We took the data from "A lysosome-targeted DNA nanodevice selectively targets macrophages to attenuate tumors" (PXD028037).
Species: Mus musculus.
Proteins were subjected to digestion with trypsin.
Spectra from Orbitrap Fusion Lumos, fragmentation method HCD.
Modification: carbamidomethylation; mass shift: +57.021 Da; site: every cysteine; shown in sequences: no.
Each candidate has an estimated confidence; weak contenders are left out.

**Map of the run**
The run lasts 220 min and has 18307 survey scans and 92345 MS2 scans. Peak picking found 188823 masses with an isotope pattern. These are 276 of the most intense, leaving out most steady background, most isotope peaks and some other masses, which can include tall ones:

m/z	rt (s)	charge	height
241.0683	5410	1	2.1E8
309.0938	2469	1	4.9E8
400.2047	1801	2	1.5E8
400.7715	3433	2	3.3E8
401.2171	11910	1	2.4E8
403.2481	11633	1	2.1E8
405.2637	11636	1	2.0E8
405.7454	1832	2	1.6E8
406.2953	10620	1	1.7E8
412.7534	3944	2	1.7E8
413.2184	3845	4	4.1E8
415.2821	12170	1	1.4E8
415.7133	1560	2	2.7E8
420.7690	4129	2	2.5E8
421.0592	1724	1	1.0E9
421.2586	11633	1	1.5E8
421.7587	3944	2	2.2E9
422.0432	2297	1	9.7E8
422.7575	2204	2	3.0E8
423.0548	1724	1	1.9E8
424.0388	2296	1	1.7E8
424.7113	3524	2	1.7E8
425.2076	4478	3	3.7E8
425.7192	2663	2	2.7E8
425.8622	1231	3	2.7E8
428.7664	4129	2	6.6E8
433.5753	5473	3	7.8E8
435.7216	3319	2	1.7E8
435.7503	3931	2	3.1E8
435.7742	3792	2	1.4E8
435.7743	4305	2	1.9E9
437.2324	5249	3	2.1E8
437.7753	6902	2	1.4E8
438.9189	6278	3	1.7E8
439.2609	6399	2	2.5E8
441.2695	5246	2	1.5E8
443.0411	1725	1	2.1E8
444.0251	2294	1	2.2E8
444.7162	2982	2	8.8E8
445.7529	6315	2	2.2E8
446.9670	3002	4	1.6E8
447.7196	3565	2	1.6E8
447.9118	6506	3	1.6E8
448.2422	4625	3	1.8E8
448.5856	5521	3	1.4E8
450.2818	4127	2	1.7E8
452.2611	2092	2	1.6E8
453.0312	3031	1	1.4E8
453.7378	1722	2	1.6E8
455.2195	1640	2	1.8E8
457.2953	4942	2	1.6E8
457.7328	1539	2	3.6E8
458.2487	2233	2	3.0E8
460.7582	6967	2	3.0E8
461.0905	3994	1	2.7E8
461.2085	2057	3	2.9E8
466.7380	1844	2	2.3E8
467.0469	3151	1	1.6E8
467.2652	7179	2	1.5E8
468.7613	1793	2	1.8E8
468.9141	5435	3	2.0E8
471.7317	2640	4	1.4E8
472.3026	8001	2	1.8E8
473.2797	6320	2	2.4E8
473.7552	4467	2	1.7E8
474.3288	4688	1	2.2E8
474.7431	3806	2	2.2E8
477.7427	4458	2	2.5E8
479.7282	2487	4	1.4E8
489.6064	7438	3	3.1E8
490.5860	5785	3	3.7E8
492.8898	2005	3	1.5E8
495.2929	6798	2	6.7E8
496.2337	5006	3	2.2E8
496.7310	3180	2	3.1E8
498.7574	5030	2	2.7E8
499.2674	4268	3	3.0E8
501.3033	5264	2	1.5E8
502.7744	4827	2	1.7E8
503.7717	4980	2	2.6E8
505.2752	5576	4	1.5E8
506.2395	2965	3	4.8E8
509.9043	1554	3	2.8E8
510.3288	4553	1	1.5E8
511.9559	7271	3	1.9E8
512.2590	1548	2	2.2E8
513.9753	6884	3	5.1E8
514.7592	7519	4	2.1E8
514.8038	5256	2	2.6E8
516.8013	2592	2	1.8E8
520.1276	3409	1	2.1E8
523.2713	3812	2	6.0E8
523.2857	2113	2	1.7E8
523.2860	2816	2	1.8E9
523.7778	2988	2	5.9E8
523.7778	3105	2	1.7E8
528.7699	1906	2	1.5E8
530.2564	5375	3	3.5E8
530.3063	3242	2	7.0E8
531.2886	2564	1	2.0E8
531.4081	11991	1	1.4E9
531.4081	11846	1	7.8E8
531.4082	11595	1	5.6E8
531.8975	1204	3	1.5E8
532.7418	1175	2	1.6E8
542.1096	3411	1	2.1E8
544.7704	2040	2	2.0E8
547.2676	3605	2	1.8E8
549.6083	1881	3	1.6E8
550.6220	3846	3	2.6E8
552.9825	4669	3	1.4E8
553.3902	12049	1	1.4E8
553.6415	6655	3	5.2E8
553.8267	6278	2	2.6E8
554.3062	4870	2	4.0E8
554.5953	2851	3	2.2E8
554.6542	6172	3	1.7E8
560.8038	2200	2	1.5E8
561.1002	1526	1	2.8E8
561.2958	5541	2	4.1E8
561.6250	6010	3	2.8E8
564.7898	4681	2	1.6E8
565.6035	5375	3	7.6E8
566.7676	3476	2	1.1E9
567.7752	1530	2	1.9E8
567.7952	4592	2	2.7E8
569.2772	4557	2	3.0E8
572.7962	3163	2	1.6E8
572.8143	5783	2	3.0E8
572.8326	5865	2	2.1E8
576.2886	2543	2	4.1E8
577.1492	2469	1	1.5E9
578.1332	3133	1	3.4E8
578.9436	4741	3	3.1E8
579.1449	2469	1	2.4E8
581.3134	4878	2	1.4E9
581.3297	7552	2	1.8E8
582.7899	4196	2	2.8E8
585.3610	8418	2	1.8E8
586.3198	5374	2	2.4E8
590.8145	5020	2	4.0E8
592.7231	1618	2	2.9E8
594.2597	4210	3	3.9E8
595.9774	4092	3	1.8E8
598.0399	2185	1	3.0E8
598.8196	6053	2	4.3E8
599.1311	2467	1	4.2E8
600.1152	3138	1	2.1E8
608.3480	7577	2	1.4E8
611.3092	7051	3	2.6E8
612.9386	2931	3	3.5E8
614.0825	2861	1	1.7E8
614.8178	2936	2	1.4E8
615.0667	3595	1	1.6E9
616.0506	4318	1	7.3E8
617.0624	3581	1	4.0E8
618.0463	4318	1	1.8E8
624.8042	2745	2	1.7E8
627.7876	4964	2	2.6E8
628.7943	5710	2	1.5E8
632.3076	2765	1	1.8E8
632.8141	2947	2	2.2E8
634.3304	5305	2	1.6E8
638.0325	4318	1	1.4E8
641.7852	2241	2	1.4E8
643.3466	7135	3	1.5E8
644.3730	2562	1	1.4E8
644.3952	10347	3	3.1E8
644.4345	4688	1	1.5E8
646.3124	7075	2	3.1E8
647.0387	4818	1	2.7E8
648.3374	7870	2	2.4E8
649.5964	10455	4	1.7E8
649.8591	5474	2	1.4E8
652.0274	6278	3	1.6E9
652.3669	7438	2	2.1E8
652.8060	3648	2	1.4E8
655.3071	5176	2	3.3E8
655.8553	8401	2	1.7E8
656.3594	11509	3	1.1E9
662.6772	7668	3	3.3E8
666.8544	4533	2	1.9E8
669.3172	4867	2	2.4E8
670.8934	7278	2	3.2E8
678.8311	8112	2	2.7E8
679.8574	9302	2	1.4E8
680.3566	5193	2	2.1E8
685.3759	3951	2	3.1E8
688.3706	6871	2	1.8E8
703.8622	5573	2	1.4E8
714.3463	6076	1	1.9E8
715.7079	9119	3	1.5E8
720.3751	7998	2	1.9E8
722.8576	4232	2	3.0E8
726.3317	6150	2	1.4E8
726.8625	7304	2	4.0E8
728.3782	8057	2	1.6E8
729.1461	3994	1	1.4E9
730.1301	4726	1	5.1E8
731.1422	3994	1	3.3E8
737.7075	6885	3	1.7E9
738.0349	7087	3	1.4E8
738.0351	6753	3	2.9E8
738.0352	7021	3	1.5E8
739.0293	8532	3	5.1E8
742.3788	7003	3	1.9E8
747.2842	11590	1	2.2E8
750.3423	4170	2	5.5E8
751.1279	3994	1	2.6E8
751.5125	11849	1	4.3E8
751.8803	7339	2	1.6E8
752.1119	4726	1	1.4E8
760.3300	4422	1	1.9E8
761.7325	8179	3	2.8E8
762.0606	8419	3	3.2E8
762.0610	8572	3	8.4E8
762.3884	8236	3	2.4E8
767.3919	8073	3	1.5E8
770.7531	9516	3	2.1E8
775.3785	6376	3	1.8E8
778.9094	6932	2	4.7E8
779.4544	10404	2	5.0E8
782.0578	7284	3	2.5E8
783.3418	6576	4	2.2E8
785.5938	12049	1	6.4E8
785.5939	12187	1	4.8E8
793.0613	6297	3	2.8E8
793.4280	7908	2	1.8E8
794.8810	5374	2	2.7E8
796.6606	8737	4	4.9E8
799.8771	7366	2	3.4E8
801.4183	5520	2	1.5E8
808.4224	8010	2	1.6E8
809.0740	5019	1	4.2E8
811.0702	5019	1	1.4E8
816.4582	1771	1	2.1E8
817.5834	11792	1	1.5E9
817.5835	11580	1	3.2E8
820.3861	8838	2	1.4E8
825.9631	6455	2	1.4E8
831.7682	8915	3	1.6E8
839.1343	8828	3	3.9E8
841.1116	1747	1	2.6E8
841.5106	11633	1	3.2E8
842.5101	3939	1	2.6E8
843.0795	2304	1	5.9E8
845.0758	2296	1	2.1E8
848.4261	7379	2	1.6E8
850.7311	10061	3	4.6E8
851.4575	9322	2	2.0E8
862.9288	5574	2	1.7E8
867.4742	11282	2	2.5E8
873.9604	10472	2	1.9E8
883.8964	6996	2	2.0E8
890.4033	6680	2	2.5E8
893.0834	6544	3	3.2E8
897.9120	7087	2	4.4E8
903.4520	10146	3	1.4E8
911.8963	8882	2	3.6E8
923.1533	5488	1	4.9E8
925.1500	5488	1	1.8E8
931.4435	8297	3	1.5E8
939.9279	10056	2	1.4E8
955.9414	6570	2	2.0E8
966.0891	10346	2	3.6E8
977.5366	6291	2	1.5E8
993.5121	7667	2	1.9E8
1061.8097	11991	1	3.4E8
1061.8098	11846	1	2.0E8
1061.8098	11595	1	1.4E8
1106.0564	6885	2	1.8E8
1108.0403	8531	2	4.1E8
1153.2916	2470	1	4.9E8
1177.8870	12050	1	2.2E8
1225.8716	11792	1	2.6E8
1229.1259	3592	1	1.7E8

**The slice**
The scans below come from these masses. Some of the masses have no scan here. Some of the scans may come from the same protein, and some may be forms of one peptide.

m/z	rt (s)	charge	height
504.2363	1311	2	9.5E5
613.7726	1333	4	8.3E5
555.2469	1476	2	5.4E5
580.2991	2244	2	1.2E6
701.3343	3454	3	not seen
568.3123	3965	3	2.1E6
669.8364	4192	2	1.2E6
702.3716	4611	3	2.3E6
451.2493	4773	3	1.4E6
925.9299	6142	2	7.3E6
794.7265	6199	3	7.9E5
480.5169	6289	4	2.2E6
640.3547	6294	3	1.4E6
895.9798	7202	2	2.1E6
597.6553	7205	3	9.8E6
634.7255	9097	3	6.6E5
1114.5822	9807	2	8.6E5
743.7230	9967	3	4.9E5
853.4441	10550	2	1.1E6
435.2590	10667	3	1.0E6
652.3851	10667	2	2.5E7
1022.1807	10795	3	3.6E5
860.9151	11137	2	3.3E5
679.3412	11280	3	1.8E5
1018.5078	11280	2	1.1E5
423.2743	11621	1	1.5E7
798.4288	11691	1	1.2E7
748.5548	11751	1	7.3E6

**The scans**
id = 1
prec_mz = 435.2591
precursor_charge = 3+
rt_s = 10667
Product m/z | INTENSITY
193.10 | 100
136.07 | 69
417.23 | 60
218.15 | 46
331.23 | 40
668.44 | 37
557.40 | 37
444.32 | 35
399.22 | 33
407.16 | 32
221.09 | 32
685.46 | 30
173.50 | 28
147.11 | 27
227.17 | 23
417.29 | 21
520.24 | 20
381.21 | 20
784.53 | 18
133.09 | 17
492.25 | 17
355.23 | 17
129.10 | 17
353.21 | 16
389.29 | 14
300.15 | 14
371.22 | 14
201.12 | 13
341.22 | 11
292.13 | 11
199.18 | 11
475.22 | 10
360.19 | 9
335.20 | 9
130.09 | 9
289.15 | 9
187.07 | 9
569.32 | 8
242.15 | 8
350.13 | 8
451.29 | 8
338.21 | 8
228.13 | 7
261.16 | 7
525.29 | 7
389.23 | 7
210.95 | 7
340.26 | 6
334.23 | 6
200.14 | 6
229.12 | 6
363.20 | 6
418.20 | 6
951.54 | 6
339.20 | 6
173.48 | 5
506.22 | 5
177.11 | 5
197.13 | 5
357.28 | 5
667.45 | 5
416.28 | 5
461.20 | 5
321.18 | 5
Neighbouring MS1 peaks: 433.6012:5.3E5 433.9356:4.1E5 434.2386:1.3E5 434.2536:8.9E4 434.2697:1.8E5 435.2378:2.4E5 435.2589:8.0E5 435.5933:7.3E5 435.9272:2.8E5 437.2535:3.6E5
Best candidate: GYADIVQLLLAK (0.99)
From: Osteoclast-stimulating factor 1 (Ostf1, Q62422)
Peak annotations: y1-H2O (129.10) | y1-NH3 (130.09) | Imm-Y (136.07) | y1 (147.11) | internal-AD (187.07) | a2 (193.10) | internal-LL-CO (199.18) | y2-H2O (200.14) | y2-NH3 (201.12) | y2 (218.15) | b2 (221.09) | internal-LL (227.17) | internal-VQ (228.13) | internal-DI (229.12) | internal-QL (242.15) | b3 (292.13) | internal-ADI (300.15) | y3 (331.23) | internal-LLL (340.26) | internal-IVQ (341.22) | internal-YAD (350.13) | internal-QLL (355.23) | b4 (407.16) | y4 (444.32) | a5 (492.25) | b5 (520.24) | y5 (557.40) | y6-NH3 (668.44) | y6 (685.46) | y7 (784.53)

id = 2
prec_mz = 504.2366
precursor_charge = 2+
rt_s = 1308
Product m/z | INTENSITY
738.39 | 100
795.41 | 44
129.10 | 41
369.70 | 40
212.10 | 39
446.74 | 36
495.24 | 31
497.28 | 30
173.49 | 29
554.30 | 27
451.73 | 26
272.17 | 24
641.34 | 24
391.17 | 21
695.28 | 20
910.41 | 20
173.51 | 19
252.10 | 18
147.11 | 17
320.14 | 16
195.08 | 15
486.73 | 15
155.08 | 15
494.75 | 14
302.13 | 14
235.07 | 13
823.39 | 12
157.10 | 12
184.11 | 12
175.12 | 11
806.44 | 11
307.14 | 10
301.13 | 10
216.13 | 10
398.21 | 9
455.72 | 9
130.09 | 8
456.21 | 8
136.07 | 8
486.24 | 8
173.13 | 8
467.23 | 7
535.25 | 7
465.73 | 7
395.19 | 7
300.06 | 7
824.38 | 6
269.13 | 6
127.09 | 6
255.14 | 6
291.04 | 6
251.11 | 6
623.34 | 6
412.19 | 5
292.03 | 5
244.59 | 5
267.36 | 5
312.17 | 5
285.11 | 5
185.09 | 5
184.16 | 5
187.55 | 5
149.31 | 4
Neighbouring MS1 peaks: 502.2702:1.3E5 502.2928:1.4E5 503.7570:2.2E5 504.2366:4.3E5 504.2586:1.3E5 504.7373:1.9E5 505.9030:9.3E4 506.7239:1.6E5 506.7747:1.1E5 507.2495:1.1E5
Best candidate: PSKCEVCK (0.90)
From: Protein canopy homolog 3 (Cnpy3, Q9DAU1) (or a close relative)
Peak annotations: y1-H2O (129.10) | y1-NH3 (130.09) | y1 (147.11) | a2 (157.10) | b2 (185.09) | y2 (307.14) | y6++ (412.19) | y7++ (455.72) | y4 (535.25) | y5 (695.28) | y6 (823.39) | y7 (910.41)

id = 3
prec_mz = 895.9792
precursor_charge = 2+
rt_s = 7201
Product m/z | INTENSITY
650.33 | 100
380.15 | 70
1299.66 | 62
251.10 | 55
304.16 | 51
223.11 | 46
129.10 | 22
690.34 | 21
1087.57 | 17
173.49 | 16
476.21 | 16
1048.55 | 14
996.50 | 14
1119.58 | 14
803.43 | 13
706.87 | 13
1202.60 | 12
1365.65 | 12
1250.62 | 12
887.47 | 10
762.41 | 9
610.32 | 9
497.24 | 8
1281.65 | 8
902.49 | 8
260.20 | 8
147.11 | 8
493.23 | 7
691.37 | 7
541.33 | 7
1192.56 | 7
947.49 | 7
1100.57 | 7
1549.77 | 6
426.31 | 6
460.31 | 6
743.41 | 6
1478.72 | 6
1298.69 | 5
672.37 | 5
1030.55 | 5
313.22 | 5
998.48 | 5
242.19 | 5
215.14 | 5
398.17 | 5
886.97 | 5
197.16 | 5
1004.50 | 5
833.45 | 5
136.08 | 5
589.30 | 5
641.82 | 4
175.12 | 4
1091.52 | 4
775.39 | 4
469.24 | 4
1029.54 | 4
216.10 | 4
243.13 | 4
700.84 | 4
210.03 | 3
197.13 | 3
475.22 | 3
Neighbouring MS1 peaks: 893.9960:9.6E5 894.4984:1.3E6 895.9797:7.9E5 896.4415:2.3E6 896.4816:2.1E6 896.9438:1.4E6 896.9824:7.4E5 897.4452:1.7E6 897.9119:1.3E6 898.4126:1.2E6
Best candidate: KLALDMATNAACASLLK (0.99)
From: Osteoclast-stimulating factor 1 (Ostf1, Q62422)
Peak annotations: y1-H2O (129.10) | y1 (147.11) | b2 (242.19) | y2 (260.20) | b3 (313.22) | b4 (426.31) | y4 (460.31) | b5 (541.33) | b6 (672.37) | y6 (691.37) | b14-H2O++ (700.84) | b7 (743.41) | y7 (762.41) | y15++ (775.39) | y8 (833.45) | parent-H2O++ (886.97) | parent-NH3++ (887.47) | y9 (947.49) | b10 (1029.54) | y10-H2O (1030.55) | y10 (1048.55) | b11 (1100.57) | y11 (1119.58) | y12 (1250.62) | y13 (1365.65) | y14 (1478.72) | y15 (1549.77)

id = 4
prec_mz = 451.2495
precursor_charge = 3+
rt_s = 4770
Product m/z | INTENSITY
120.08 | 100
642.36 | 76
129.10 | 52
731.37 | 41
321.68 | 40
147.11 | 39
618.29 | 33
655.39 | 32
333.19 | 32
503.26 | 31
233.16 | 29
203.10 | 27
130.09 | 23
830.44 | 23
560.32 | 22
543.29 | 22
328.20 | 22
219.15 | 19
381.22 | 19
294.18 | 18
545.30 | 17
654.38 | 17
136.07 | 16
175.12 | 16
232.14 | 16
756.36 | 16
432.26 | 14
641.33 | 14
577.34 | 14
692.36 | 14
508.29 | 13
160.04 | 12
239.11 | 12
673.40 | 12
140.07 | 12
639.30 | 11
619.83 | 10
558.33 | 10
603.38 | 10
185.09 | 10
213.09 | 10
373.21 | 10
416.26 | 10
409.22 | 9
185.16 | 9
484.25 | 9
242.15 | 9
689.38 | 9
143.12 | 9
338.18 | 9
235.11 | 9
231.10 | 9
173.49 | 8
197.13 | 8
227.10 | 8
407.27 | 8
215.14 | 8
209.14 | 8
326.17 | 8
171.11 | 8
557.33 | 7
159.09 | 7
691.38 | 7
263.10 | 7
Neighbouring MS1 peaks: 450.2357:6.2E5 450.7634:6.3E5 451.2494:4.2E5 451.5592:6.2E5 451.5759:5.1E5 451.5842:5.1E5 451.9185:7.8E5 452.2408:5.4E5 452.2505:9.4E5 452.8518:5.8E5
Best candidate: no peptide assigned

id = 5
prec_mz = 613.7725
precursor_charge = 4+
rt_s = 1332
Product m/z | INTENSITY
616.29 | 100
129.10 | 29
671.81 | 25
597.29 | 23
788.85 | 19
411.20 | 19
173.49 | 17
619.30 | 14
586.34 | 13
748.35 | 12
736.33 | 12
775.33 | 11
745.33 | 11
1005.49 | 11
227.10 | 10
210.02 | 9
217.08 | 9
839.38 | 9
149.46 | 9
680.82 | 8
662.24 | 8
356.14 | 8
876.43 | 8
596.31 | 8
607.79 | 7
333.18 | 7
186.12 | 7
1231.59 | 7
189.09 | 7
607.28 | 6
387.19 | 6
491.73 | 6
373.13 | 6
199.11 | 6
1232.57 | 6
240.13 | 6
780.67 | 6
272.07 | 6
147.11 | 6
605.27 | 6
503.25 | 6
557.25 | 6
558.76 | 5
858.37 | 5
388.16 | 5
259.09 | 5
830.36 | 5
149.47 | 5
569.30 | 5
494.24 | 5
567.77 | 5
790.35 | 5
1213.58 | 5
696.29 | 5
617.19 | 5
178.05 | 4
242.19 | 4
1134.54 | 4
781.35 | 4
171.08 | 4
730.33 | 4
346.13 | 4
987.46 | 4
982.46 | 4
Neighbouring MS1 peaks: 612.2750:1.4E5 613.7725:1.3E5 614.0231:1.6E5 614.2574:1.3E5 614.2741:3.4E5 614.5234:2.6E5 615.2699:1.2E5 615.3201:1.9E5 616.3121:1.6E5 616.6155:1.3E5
Best candidate: LKECEDTSEEPEEKEGTQGEK (0.99)
From: Large neutral amino acids transporter small subunit 4 (Slc43a2, Q8CGA3)
Peak annotations: y1-H2O (129.10) | y1 (147.11) | internal-TS-H2O (171.08) | internal-TS (189.09) | internal-EP-CO (199.11) | internal-DT (217.08) | internal-EP (227.10) | b2 (242.19) | internal-EE (259.09) | y3 (333.18) | internal-EDT (346.13) | internal-EEP (356.14) | internal-EEK (387.19) | b6++ (388.16) | y11+++ (411.20) | y9-H2O++ (494.24) | y9++ (503.25) | y10-H2O++ (558.76) | y10++ (567.77) | y11-H2O++ (607.28) | y11-NH3++ (607.79) | y11++ (616.29) | y6 (619.30) | y12-H2O++ (671.81) | y12++ (680.82) | y7-H2O (730.33) | y13-H2O++ (736.33) | y13++ (745.33) | y7 (748.35) | b6 (775.33) | y14++ (788.85) | y15-H2O++ (830.36) | y15++ (839.38) | b7-H2O (858.37) | y8 (876.43) | y9-H2O (987.46) | y9 (1005.49) | y10 (1134.54) | y11-H2O (1213.58) | y11 (1231.59)

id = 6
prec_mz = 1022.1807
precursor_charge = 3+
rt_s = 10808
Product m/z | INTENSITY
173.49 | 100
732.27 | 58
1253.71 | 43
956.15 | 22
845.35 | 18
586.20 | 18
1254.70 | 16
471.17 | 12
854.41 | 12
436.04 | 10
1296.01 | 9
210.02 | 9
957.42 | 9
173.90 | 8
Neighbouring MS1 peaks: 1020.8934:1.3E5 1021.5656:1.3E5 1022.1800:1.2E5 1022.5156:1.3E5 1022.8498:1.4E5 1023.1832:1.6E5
Best candidate: APLPPPLPEEVIPQPDSSLEILPEDEDGA (0.60); else anything else (0.40)
From: TBC1 domain family member 17 (Tbc1d17, Q8BYH7), if the peptide is right
Peak annotations: internal-PEDE (471.17) | internal-PEDED (586.20) | y7 (732.27) | y8 (845.35) | b12 (1253.71)

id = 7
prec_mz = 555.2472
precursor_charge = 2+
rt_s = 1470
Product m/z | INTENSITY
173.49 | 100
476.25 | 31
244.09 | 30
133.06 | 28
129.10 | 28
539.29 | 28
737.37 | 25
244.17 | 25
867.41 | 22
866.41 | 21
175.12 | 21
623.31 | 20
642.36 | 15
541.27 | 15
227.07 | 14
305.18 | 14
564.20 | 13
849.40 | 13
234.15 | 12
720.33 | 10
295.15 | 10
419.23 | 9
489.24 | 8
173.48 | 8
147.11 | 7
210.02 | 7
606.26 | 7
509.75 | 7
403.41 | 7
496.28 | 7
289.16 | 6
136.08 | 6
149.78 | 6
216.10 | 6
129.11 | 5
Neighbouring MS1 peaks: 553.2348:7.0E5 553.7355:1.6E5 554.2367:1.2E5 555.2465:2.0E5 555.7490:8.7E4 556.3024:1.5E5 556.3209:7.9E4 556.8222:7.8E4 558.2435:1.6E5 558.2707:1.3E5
Best candidate: DQENFGNASK (0.99)
From: Intersectin-2 (Itsn2, Q9Z0R6)
Peak annotations: y1-H2O (129.10) | y1 (147.11) | a2 (216.10) | b2-NH3 (227.07) | y2 (234.15) | b2 (244.09) | y3 (305.18) | y4 (419.23) | y5 (476.25) | y6 (623.31) | y7-NH3 (720.33) | y7 (737.37) | y8 (866.41) | y8 isotope (867.41)

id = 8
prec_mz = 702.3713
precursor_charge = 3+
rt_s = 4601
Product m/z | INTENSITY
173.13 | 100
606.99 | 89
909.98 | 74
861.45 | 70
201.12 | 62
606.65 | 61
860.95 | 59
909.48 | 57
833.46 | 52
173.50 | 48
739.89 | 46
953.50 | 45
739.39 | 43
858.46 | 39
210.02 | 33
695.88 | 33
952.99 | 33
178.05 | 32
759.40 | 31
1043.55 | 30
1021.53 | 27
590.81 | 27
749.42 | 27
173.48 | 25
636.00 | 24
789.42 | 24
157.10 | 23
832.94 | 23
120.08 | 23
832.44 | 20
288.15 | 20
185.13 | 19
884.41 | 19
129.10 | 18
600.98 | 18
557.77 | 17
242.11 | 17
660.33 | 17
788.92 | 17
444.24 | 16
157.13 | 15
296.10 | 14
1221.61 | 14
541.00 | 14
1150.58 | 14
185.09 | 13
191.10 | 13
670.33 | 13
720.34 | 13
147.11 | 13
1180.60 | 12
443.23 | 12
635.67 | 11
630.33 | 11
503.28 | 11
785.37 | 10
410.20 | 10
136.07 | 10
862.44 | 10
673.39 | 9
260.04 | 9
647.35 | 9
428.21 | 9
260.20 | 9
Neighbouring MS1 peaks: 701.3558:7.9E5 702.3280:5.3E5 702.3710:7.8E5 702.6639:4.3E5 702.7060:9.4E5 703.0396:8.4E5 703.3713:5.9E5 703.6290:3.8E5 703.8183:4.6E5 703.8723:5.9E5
Best candidate: TVSPGSVSPIHGQGQAVENLK (0.99)
From: Intersectin-2 (Itsn2, Q9Z0R6)
Peak annotations: y1-H2O (129.10) | y1 (147.11) | a2 (173.13) | b2 (201.12) | internal-SPG (242.11) | y2 (260.20) | b3 (288.15) | internal-QAVE (428.21) | y4 (503.28) | y11++ (590.81) | y18+++ (606.65) | y18+++ isotope (606.99) | y19+++ (635.67) | y19+++ isotope (636.00) | y12++ (647.35) | y6 (673.39) | y13++ (695.88) | y14++ (739.39) | y14++ isotope (739.89) | y15++ (788.92) | y15++ isotope (789.42) | y16++ (832.44) | y16++ isotope (832.94) | y8 (858.46) | y17++ (860.95) | y17++ isotope (861.45) | y18++ (909.48) | y18++ isotope (909.98) | y19++ (952.99) | y19++ isotope (953.50) | y10 (1043.55) | y11 (1180.60)
Looks chimeric with: ALAEYVVQQEGAK, charge 2, m/z 703.37; its peaks: b2 (185.13) | y6 (660.33) | y7 (759.40) | y9 (1021.53) | y10 (1150.58) | y11 (1221.61)

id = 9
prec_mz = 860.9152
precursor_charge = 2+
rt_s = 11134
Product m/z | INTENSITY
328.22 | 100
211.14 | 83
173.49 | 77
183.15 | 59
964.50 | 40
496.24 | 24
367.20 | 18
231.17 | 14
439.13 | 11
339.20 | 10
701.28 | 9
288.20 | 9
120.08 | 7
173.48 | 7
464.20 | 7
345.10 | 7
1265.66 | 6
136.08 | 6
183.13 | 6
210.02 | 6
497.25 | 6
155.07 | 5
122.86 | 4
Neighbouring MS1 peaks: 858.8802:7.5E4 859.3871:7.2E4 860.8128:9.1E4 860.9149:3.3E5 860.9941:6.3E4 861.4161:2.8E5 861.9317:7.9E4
Best candidate: not identified

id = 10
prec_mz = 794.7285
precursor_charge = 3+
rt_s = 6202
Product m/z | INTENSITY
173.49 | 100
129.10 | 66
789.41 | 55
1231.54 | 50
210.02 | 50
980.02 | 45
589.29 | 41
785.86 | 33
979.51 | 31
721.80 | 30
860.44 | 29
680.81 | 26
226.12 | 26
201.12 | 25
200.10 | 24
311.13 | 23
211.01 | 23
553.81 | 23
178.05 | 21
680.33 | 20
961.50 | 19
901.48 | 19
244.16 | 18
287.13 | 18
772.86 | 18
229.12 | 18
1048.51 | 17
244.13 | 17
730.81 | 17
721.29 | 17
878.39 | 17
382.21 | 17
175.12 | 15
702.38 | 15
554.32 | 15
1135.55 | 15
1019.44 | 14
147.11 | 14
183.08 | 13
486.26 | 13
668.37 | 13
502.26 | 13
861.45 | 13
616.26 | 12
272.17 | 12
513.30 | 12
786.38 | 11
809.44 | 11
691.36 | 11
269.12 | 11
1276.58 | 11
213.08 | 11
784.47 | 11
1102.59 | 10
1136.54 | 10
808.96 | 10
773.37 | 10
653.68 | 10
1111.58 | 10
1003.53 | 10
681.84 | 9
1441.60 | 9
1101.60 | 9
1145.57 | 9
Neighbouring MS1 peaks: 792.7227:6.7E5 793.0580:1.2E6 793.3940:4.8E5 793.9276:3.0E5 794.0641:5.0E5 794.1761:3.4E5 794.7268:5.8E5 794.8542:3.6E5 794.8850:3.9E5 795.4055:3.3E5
Best candidate: AQSLIDLGSSSSTSSTASLSGNSPK (0.99)
From: Intersectin-2 (Itsn2, Q9Z0R6)
Peak annotations: y1-H2O (129.10) | y1 (147.11) | b2-NH3 (183.08) | b2 (200.10) | y2 (244.16) | b3-H2O (269.12) | b3 (287.13) | b4-H2O (382.21) | y5 (502.26) | b5 (513.30) | y6 (589.29) | y7 (702.38) | y8 (789.41) | y9 (860.44) | y10 (961.50) | y11 (1048.51) | y12 (1135.55)

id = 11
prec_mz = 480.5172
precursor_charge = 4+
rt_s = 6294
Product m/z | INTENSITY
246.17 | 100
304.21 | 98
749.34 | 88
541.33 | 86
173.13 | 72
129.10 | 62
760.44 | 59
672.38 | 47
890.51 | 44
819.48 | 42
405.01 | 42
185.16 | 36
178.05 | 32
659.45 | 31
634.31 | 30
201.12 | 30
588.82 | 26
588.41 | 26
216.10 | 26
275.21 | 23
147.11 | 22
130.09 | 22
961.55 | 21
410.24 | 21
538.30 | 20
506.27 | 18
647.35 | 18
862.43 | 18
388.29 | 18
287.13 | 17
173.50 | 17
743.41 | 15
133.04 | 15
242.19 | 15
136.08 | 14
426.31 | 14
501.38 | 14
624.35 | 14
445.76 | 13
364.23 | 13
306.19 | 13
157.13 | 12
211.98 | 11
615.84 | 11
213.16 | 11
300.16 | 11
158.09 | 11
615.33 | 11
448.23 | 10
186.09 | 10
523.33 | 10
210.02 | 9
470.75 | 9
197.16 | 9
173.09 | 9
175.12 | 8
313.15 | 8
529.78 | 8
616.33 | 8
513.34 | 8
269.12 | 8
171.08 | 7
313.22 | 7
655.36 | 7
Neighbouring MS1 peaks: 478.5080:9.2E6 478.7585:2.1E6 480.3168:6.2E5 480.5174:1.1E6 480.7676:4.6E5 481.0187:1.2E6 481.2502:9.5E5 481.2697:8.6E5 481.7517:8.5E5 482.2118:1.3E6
Relative to scan 3, the neutral mass is about 128.10 Da heavier. Shared peaks include scan 3's b2, b3, b4, b5, b6, b7 and y1. Moved by the same mass: scan 3's y2 to 388.29 (y3 here), y4 to 588.41 (y5 here), y6 to 819.48 (y7 here), y7 to 890.51 (y8 here), y8 to 961.55 (y9 here).
Best candidate: KLALDMATNAACASLLKK (0.99)
From: Osteoclast-stimulating factor 1 (Ostf1, Q62422)
Peak annotations: y1-H2O (129.10) | y1-NH3 (130.09) | Imm-C(cam) (133.04) | y1 (147.11) | b2 (242.19) | internal-ATN-H2O (269.12) | y2 (275.21) | internal-ATN (287.13) | internal-ALD (300.16) | b3 (313.22) | y3 (388.29) | y7++ (410.24) | b4 (426.31) | y8++ (445.76) | b9-H2O++ (470.75) | y4 (501.38) | b10-H2O++ (506.27) | a5 (513.34) | b5-H2O (523.33) | y10-NH3++ (529.78) | y10++ (538.30) | b5 (541.33) | y5 (588.41) | y11++ (588.82) | y12-H2O++ (615.33) | y12-H2O++ isotope (615.84) | y12++ (624.35) | y6 (659.45) | b6 (672.38) | b7 (743.41) | y7 (819.48) | y8 (890.51) | y9 (961.55)
Looks chimeric with: VLDWICR, charge 2, m/z 481.25; its peaks: y1 (175.12) | b2 (213.16) | y3 (448.23) | y4 (634.31) | y5 (749.34) | y6 (862.43)

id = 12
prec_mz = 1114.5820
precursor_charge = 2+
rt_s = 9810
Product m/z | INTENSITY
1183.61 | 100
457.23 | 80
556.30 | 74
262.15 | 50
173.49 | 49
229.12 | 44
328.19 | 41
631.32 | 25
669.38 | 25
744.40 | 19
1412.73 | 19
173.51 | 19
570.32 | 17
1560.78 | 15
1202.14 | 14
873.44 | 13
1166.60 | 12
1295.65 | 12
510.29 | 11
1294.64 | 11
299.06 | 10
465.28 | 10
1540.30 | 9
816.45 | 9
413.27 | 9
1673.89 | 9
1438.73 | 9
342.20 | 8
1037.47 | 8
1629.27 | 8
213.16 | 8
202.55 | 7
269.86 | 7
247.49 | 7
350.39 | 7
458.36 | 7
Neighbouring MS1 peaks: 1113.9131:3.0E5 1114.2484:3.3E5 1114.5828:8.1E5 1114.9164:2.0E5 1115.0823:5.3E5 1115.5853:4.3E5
Best candidate: DIVEVLFTQPNVELNQQNK (0.99)
From: Osteoclast-stimulating factor 1 (Ostf1, Q62422)
Peak annotations: internal-IV (213.16) | b2 (229.12) | b3 (328.19) | internal-IVE (342.20) | b4 (457.23) | b5 (556.30) | y5 (631.32) | b6 (669.38) | y6 (744.40) | b7 (816.45) | y7 (873.44) | y10-NH3 (1166.60) | y10 (1183.61) | y11-NH3 (1294.64) | y11-NH3 isotope (1295.65) | y12 (1412.73)

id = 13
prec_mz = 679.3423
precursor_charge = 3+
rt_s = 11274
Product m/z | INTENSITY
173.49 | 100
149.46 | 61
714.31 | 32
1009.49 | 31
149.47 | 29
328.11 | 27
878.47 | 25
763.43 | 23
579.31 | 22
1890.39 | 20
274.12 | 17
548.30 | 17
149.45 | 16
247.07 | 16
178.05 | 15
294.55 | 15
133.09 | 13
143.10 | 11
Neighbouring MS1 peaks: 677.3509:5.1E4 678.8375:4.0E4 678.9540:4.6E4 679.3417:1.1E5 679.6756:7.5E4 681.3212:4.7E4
Best candidate: LCPDDLITVMDAITFSPK (0.90)
From: Neuroblastoma amplified sequence (Nbas, E9Q411)
Peak annotations: b2 (274.12) | internal-PDD (328.11) | y5 (579.31) | b6 (714.31) | y7 (763.43) | y8 (878.47) | y9 (1009.49)

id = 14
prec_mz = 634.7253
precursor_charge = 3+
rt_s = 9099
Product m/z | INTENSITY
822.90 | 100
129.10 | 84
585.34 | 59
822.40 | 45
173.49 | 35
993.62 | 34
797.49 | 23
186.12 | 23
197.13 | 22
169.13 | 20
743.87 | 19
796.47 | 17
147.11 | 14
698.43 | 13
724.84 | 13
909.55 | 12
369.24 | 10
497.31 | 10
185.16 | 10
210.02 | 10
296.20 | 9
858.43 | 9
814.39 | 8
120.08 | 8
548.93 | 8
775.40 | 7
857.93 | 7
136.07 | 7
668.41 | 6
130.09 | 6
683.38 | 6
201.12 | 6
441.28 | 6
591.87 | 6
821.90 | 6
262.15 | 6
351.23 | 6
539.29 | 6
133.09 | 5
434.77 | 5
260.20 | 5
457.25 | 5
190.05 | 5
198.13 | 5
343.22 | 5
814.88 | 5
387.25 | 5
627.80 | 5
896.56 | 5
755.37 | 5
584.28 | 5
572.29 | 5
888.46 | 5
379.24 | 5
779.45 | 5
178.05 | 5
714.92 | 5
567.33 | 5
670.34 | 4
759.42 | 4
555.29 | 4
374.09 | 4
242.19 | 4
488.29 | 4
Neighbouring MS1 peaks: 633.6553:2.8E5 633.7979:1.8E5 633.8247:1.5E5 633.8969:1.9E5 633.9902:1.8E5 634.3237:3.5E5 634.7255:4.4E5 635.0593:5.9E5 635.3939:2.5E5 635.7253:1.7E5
Best candidate: LKLQGQQLPVVLPPIMK (0.99)
From: Intersectin-2 (Itsn2, Q9Z0R6)
Peak annotations: y1-H2O (129.10) | y1-NH3 (130.09) | y1 (147.11) | b3-H2O++ (169.13) | b2 (242.19) | internal-PVV (296.20) | y4 (488.29) | y9++ (497.31) | y5 (585.34) | b6 (668.41) | y6 (698.43) | b7-NH3 (779.45) | b7 (796.47) | y7 (797.49) | y8 (896.56) | b8 (909.55) | y9 (993.62)

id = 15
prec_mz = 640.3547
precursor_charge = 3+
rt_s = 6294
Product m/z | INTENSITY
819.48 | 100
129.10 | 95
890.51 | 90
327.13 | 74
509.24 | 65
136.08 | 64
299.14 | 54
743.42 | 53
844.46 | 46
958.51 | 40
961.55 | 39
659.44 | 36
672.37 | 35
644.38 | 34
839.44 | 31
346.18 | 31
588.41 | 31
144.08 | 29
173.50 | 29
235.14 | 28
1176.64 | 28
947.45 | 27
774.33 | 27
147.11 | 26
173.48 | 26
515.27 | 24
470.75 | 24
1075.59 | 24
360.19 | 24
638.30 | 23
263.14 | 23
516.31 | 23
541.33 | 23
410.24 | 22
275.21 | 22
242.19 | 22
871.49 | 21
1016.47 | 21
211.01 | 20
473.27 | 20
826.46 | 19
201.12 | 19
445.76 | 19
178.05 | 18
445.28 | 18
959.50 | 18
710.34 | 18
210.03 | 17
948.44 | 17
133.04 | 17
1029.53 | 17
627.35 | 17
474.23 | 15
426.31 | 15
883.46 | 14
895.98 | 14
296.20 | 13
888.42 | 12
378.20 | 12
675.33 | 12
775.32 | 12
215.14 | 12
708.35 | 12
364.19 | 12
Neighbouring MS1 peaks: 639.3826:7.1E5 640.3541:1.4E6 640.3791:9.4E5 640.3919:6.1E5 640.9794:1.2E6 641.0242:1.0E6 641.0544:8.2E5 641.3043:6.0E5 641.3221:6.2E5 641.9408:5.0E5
The same neutral mass as scan 11, at another charge and at about the same time. Shared peaks include that scan's y2, y5, y6, y7, y7++, y8, y8++ and y9.
Best candidate: KLALDMATNAACASLLKK (0.99)
From: Osteoclast-stimulating factor 1 (Ostf1, Q62422)
Peak annotations: y1-H2O (129.10) | Imm-C(cam) (133.04) | y1 (147.11) | internal-SL (201.12) | b2 (242.19) | y2 (275.21) | b3-NH3 (296.20) | y7++ (410.24) | b4 (426.31) | y8++ (445.76) | b9-H2O++ (470.75) | b10++ (515.27) | b5 (541.33) | y5 (588.41) | y6 (659.44) | b6 (672.37) | b7 (743.42) | y7 (819.48) | b8-H2O (826.46) | y16++ (839.44) | b8 (844.46) | y8 (890.51) | y17++ (895.98) | b9 (958.51) | y9 (961.55) | b10 (1029.53) | y10 (1075.59) | y11 (1176.64)
Looks chimeric with: SKVIYQSLEGAVQAGQLK, charge 3, m/z 640.36; its peaks: y4 (445.28) | y5 (516.31) | y6 (644.38) | y9 (871.49)

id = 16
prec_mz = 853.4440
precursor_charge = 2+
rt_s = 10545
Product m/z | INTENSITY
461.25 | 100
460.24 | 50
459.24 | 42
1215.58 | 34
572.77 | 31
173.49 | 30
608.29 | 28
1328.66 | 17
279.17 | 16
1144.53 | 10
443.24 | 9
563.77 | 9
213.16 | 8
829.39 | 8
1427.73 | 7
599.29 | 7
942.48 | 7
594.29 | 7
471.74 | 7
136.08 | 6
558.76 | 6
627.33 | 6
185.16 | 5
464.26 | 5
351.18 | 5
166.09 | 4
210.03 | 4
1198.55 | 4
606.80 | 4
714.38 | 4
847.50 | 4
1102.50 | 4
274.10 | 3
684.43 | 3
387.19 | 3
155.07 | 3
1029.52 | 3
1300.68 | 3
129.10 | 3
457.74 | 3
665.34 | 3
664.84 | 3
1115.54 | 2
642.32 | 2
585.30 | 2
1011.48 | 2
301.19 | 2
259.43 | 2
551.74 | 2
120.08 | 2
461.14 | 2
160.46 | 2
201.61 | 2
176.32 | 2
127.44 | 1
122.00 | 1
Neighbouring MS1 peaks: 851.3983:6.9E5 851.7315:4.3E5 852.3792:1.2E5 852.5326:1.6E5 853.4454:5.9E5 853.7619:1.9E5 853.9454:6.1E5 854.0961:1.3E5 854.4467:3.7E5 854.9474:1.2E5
Best candidate: none found

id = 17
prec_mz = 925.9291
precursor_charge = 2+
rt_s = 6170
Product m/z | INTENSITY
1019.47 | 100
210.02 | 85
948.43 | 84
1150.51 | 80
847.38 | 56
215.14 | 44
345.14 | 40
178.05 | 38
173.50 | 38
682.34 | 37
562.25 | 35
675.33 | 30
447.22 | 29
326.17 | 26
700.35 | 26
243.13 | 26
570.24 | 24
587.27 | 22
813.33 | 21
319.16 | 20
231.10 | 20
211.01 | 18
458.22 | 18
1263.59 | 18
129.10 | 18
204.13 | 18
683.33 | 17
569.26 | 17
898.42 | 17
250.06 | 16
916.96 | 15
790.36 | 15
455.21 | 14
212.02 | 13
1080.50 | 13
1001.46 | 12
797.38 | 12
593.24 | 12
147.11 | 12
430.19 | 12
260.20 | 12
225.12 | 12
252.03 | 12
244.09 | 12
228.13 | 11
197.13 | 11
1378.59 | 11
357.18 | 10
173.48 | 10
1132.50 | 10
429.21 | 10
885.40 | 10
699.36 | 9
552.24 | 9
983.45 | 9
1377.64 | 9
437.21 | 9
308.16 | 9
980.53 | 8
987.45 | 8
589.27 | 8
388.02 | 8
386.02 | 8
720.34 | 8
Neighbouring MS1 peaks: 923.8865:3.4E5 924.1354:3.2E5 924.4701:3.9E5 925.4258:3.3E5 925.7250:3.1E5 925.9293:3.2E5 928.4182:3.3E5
Best candidate: unidentified
Part of the spectrum fits: EITENLMATGDLDQDGK, charge 2, m/z 925.43; its peaks: y1 (147.11) | y2 (204.13) | b2 (243.13) | y3 (319.16) | y4 (447.22) | y5 (562.25) | b5 (587.27) | y6 (675.33) | b6 (700.35) | y7 (790.36) | y8 (847.38) | y9 (948.43) | y10 (1019.47) | y11 (1150.51) | y12 (1263.59) | y13 (1377.64)

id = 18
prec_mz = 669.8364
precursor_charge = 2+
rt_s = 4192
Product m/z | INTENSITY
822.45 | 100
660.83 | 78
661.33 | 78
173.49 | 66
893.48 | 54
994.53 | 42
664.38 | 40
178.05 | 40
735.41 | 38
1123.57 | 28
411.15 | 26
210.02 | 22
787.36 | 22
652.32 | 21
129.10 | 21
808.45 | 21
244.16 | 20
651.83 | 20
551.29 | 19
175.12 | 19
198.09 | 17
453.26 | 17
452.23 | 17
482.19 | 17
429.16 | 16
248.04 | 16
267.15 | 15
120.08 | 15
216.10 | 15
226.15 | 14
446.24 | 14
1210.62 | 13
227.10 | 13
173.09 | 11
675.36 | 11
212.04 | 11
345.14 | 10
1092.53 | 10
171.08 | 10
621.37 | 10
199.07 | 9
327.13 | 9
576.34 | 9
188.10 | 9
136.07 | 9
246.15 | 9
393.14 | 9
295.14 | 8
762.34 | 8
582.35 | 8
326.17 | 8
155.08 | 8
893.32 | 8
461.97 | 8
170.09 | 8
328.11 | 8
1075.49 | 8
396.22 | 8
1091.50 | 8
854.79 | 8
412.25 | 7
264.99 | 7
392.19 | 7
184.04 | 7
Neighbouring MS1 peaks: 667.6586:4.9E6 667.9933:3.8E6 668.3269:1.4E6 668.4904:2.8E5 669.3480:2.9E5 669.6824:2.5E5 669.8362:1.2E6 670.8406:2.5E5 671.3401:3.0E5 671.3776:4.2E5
Best candidate: QSETASALVNYR (0.99)
From: Intersectin-2 (Itsn2, Q9Z0R6)
Peak annotations: Imm-Y (136.07) | internal-TA-H2O (155.08) | internal-TA (173.09) | y1 (175.12) | a2 (188.10) | b2-H2O (198.09) | b2-NH3 (199.07) | b2 (216.10) | b3-H2O (327.13) | b3-NH3 (328.11) | b3 (345.14) | b4-NH3 (429.16) | y3 (452.23) | y4 (551.29) | parent-H2O++ (660.83) | parent-H2O++ isotope (661.33) | y5 (664.38) | y6 (735.41) | y7 (822.45) | y8 (893.48) | y9 (994.53) | y10 (1123.57) | y11 (1210.62)

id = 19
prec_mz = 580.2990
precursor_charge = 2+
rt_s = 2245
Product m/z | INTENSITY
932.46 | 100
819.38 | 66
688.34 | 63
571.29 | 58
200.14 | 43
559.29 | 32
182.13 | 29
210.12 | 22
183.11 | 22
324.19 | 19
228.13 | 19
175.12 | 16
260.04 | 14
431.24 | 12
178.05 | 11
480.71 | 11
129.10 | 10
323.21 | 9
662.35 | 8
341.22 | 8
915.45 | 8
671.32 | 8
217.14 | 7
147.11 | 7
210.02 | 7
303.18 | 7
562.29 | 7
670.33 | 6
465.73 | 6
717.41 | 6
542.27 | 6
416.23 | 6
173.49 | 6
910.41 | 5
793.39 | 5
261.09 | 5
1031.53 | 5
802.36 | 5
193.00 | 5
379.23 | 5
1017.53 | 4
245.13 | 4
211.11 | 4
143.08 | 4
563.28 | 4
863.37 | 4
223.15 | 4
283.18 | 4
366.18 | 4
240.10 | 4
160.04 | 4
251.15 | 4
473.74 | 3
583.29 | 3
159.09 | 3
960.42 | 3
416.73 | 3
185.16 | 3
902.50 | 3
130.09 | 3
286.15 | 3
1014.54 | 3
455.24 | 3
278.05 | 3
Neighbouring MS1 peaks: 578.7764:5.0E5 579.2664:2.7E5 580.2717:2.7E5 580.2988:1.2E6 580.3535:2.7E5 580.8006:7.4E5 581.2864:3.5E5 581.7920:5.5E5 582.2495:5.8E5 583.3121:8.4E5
Best candidate: QVLMEQQQR (0.99)
From: Intersectin-2 (Itsn2, Q9Z0R6)
Peak annotations: y1 (175.12) | a2 (200.14) | b2-H2O (210.12) | b2-NH3 (211.11) | internal-LM-CO (217.14) | b2 (228.13) | internal-LM (245.13) | internal-ME (261.09) | y2-NH3 (286.15) | y2 (303.18) | b3-H2O (323.21) | b3-NH3 (324.19) | b3 (341.22) | y3 (431.24) | b4-NH3 (455.24) | y4-NH3 (542.27) | y4 (559.29) | parent-H2O++ (571.29) | b5-H2O (583.29) | y5-H2O (670.33) | y5-NH3 (671.32) | y5 (688.34) | y6-NH3 (802.36) | y6 (819.38) | y7 (932.46) | y8 (1031.53)

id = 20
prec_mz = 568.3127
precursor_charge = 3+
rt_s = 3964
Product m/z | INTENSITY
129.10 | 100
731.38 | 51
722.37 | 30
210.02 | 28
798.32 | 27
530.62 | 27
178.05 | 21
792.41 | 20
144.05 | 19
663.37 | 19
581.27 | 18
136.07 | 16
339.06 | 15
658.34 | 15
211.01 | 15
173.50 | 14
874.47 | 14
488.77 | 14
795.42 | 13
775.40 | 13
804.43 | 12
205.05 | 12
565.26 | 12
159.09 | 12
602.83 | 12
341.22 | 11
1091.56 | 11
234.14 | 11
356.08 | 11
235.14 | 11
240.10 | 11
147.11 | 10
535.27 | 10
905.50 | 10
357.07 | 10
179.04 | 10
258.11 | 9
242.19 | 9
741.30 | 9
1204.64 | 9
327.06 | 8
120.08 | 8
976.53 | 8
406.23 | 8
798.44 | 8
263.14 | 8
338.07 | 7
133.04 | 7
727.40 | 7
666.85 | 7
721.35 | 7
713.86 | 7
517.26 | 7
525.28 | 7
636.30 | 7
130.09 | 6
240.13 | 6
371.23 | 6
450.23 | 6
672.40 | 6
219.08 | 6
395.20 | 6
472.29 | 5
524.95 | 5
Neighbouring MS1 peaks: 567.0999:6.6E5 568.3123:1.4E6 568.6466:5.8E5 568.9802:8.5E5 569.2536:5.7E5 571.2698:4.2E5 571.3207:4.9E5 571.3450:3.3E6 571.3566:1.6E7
Best candidate: LKEQLDALEKETASK (0.99)
From: Intersectin-2 (Itsn2, Q9Z0R6)
Peak annotations: y1-H2O (129.10) | y1-NH3 (130.09) | y1 (147.11) | y2 (234.14) | b2 (242.19) | b3 (371.23) | y4 (406.23) | y9++ (488.77) | y5-H2O (517.26) | y14+++ (530.62) | y5 (535.27) | y11++ (602.83) | y12-NH3++ (658.34) | y6 (663.37) | y12++ (666.85) | y13-H2O++ (722.37) | b6 (727.40) | y13++ (731.38) | y7 (792.41) | y14++ (795.42) | b7 (798.44) | y8 (905.50) | y9 (976.53) | y10 (1091.56) | y11 (1204.64)

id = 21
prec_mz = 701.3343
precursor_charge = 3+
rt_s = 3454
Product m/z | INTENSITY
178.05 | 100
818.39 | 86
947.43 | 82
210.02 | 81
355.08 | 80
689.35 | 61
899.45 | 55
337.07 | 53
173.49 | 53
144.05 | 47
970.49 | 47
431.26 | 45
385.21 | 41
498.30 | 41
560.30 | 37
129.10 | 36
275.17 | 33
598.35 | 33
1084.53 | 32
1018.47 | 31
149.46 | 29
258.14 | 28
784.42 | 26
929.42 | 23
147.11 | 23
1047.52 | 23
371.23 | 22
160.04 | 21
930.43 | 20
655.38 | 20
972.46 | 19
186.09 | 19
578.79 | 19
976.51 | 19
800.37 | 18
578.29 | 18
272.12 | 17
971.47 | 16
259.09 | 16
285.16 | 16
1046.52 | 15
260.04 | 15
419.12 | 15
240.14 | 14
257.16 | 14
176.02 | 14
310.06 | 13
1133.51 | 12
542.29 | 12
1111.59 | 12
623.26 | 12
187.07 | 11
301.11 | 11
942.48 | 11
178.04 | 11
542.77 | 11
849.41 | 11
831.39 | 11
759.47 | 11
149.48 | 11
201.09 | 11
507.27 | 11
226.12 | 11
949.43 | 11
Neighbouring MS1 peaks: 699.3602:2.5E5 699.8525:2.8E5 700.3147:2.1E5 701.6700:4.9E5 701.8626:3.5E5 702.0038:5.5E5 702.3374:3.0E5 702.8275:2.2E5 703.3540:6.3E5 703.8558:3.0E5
Best candidate: KELGGLGEDANAEEEEGVQK (0.99)
From: Protein canopy homolog 3 (Cnpy3, Q9DAU1)
Peak annotations: y1-H2O (129.10) | y1 (147.11) | internal-AN (186.09) | internal-GE (187.07) | internal-AE (201.09) | b2-H2O (240.14) | y2-H2O (257.16) | b2 (258.14) | internal-EE (259.09) | y2 (275.17) | internal-GVQ (285.16) | internal-DAN (301.11) | b3 (371.23) | y4 (431.26) | y5-H2O (542.29) | b11++ (542.77) | y5 (560.30) | b12++ (578.29) | b12++ isotope (578.79) | b6 (598.35) | b7 (655.38) | y6 (689.35) | b8 (784.42) | y7-H2O (800.37) | y7 (818.39) | b9 (899.45) | y8-H2O (929.42) | y8 (947.43) | b10 (970.49) | y9 (1018.47) | b11 (1084.53)

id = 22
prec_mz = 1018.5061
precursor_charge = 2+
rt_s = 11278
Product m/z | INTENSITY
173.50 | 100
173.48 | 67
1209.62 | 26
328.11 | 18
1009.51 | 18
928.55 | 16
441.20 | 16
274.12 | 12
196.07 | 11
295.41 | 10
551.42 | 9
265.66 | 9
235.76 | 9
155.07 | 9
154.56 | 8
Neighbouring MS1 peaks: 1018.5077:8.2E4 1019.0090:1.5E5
Best candidate: LCPDDLITVMDAITFSPK (0.60); else anything else (0.40)
From: Neuroblastoma amplified sequence (Nbas, E9Q411), if the peptide is right
Peak annotations: b2 (274.12) | y9 (1009.51) | y11 (1209.62)

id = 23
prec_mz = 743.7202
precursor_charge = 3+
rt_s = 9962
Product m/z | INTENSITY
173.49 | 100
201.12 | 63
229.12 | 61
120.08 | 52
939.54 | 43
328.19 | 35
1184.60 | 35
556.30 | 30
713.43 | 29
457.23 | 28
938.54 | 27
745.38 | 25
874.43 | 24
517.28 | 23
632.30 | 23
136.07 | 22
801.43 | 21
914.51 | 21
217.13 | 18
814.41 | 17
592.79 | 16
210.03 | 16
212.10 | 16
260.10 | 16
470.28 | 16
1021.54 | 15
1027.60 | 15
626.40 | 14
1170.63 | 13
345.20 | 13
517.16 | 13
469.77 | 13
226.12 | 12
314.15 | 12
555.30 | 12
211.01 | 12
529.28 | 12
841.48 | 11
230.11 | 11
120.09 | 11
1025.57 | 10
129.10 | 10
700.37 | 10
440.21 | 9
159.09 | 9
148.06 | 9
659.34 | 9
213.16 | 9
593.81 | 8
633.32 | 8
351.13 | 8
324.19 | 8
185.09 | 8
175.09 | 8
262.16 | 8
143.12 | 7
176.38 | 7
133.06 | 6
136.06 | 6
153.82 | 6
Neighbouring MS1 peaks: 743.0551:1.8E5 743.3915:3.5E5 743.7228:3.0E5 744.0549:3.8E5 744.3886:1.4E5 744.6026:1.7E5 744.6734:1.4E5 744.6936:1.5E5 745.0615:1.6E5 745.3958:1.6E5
Relative to scan 12, the neutral mass is about 0.99 Da heavier. Recurring here: that scan's b2, b3, b4 and b5. Moved by the same mass: that scan's y5 to 632.30, y6 to 745.38, y7 to 874.43, y10 to 1184.60.
Best candidate: DIVEVLFTQPNVELN[+0.9840]QQNK (0.85); else DIVEVLFTQPNVELNQQN[+0.9840]K (0.10)
From: Osteoclast-stimulating factor 1 (Ostf1, Q62422)
Peak annotations for the first candidate: Imm-F (120.08) | y1-H2O (129.10) | a2 (201.12) | b2 (229.12) | b3 (328.19) | internal-PNVE (440.21) | b4 (457.23) | y4 (517.28) | b5 (556.30) | y10++ (592.79) | y5 (632.30) | y6 (745.38) | y7 (874.43) | y10 (1184.60)

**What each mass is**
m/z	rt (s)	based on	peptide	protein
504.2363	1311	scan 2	PSKCEVCK	Cnpy3 (or a close relative)
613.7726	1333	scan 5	LKECEDTSEEPEEKEGTQGEK	Slc43a2
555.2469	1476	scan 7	DQENFGNASK	Itsn2
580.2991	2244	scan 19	QVLMEQQQR	Itsn2
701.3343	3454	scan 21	KELGGLGEDANAEEEEGVQK	Cnpy3
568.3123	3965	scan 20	LKEQLDALEKETASK	Itsn2
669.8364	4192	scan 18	QSETASALVNYR	Itsn2
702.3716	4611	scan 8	TVSPGSVSPIHGQGQAVENLK	Itsn2
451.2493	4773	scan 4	unknown	-
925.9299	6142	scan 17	unknown	-
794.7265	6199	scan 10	AQSLIDLGSSSSTSSTASLSGNSPK	Itsn2
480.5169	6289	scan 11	KLALDMATNAACASLLKK	Ostf1
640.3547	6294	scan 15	KLALDMATNAACASLLKK	Ostf1
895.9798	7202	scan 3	KLALDMATNAACASLLK	Ostf1
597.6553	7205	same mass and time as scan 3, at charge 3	KLALDMATNAACASLLK	Ostf1
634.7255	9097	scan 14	LKLQGQQLPVVLPPIMK	Itsn2
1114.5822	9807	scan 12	DIVEVLFTQPNVELNQQNK	Ostf1
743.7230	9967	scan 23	DIVEVLFTQPNVELN[+0.9840]QQNK (site uncertain)	Ostf1
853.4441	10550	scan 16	unknown	-
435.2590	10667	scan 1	GYADIVQLLLAK	Ostf1
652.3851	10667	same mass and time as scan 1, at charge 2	GYADIVQLLLAK	Ostf1
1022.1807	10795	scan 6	APLPPPLPEEVIPQPDSSLEILPEDEDGA (uncertain)	Tbc1d17, if the peptide is right
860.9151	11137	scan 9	unknown	-
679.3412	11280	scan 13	LCPDDLITVMDAITFSPK	Nbas
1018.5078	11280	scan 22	LCPDDLITVMDAITFSPK (uncertain)	Nbas, if the peptide is right
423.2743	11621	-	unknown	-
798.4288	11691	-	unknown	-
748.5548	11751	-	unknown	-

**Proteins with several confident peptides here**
- Scans 1, 3, 11, 12, 15 and 23: 4 peptides of Osteoclast-stimulating factor 1 (Ostf1, Q62422). These scans cover residues 120-138, 151-162 and 174-191 of its 215 residues.
- Scans 2 and 21: 2 peptides of Protein canopy homolog 3 (Cnpy3, Q9DAU1). These scans cover residues 46-53 and 245-264 of its 276 residues. 1 of the peptides could also come from a close relative.
- Scans 7, 8, 10, 14, 18, 19 and 20: 7 peptides of Intersectin-2 (Itsn2, Q9Z0R6). These scans cover residues 88-104, 209-233, 384-392, 596-610, 713-724, 836-856 and 999-1008 of its 1659 residues.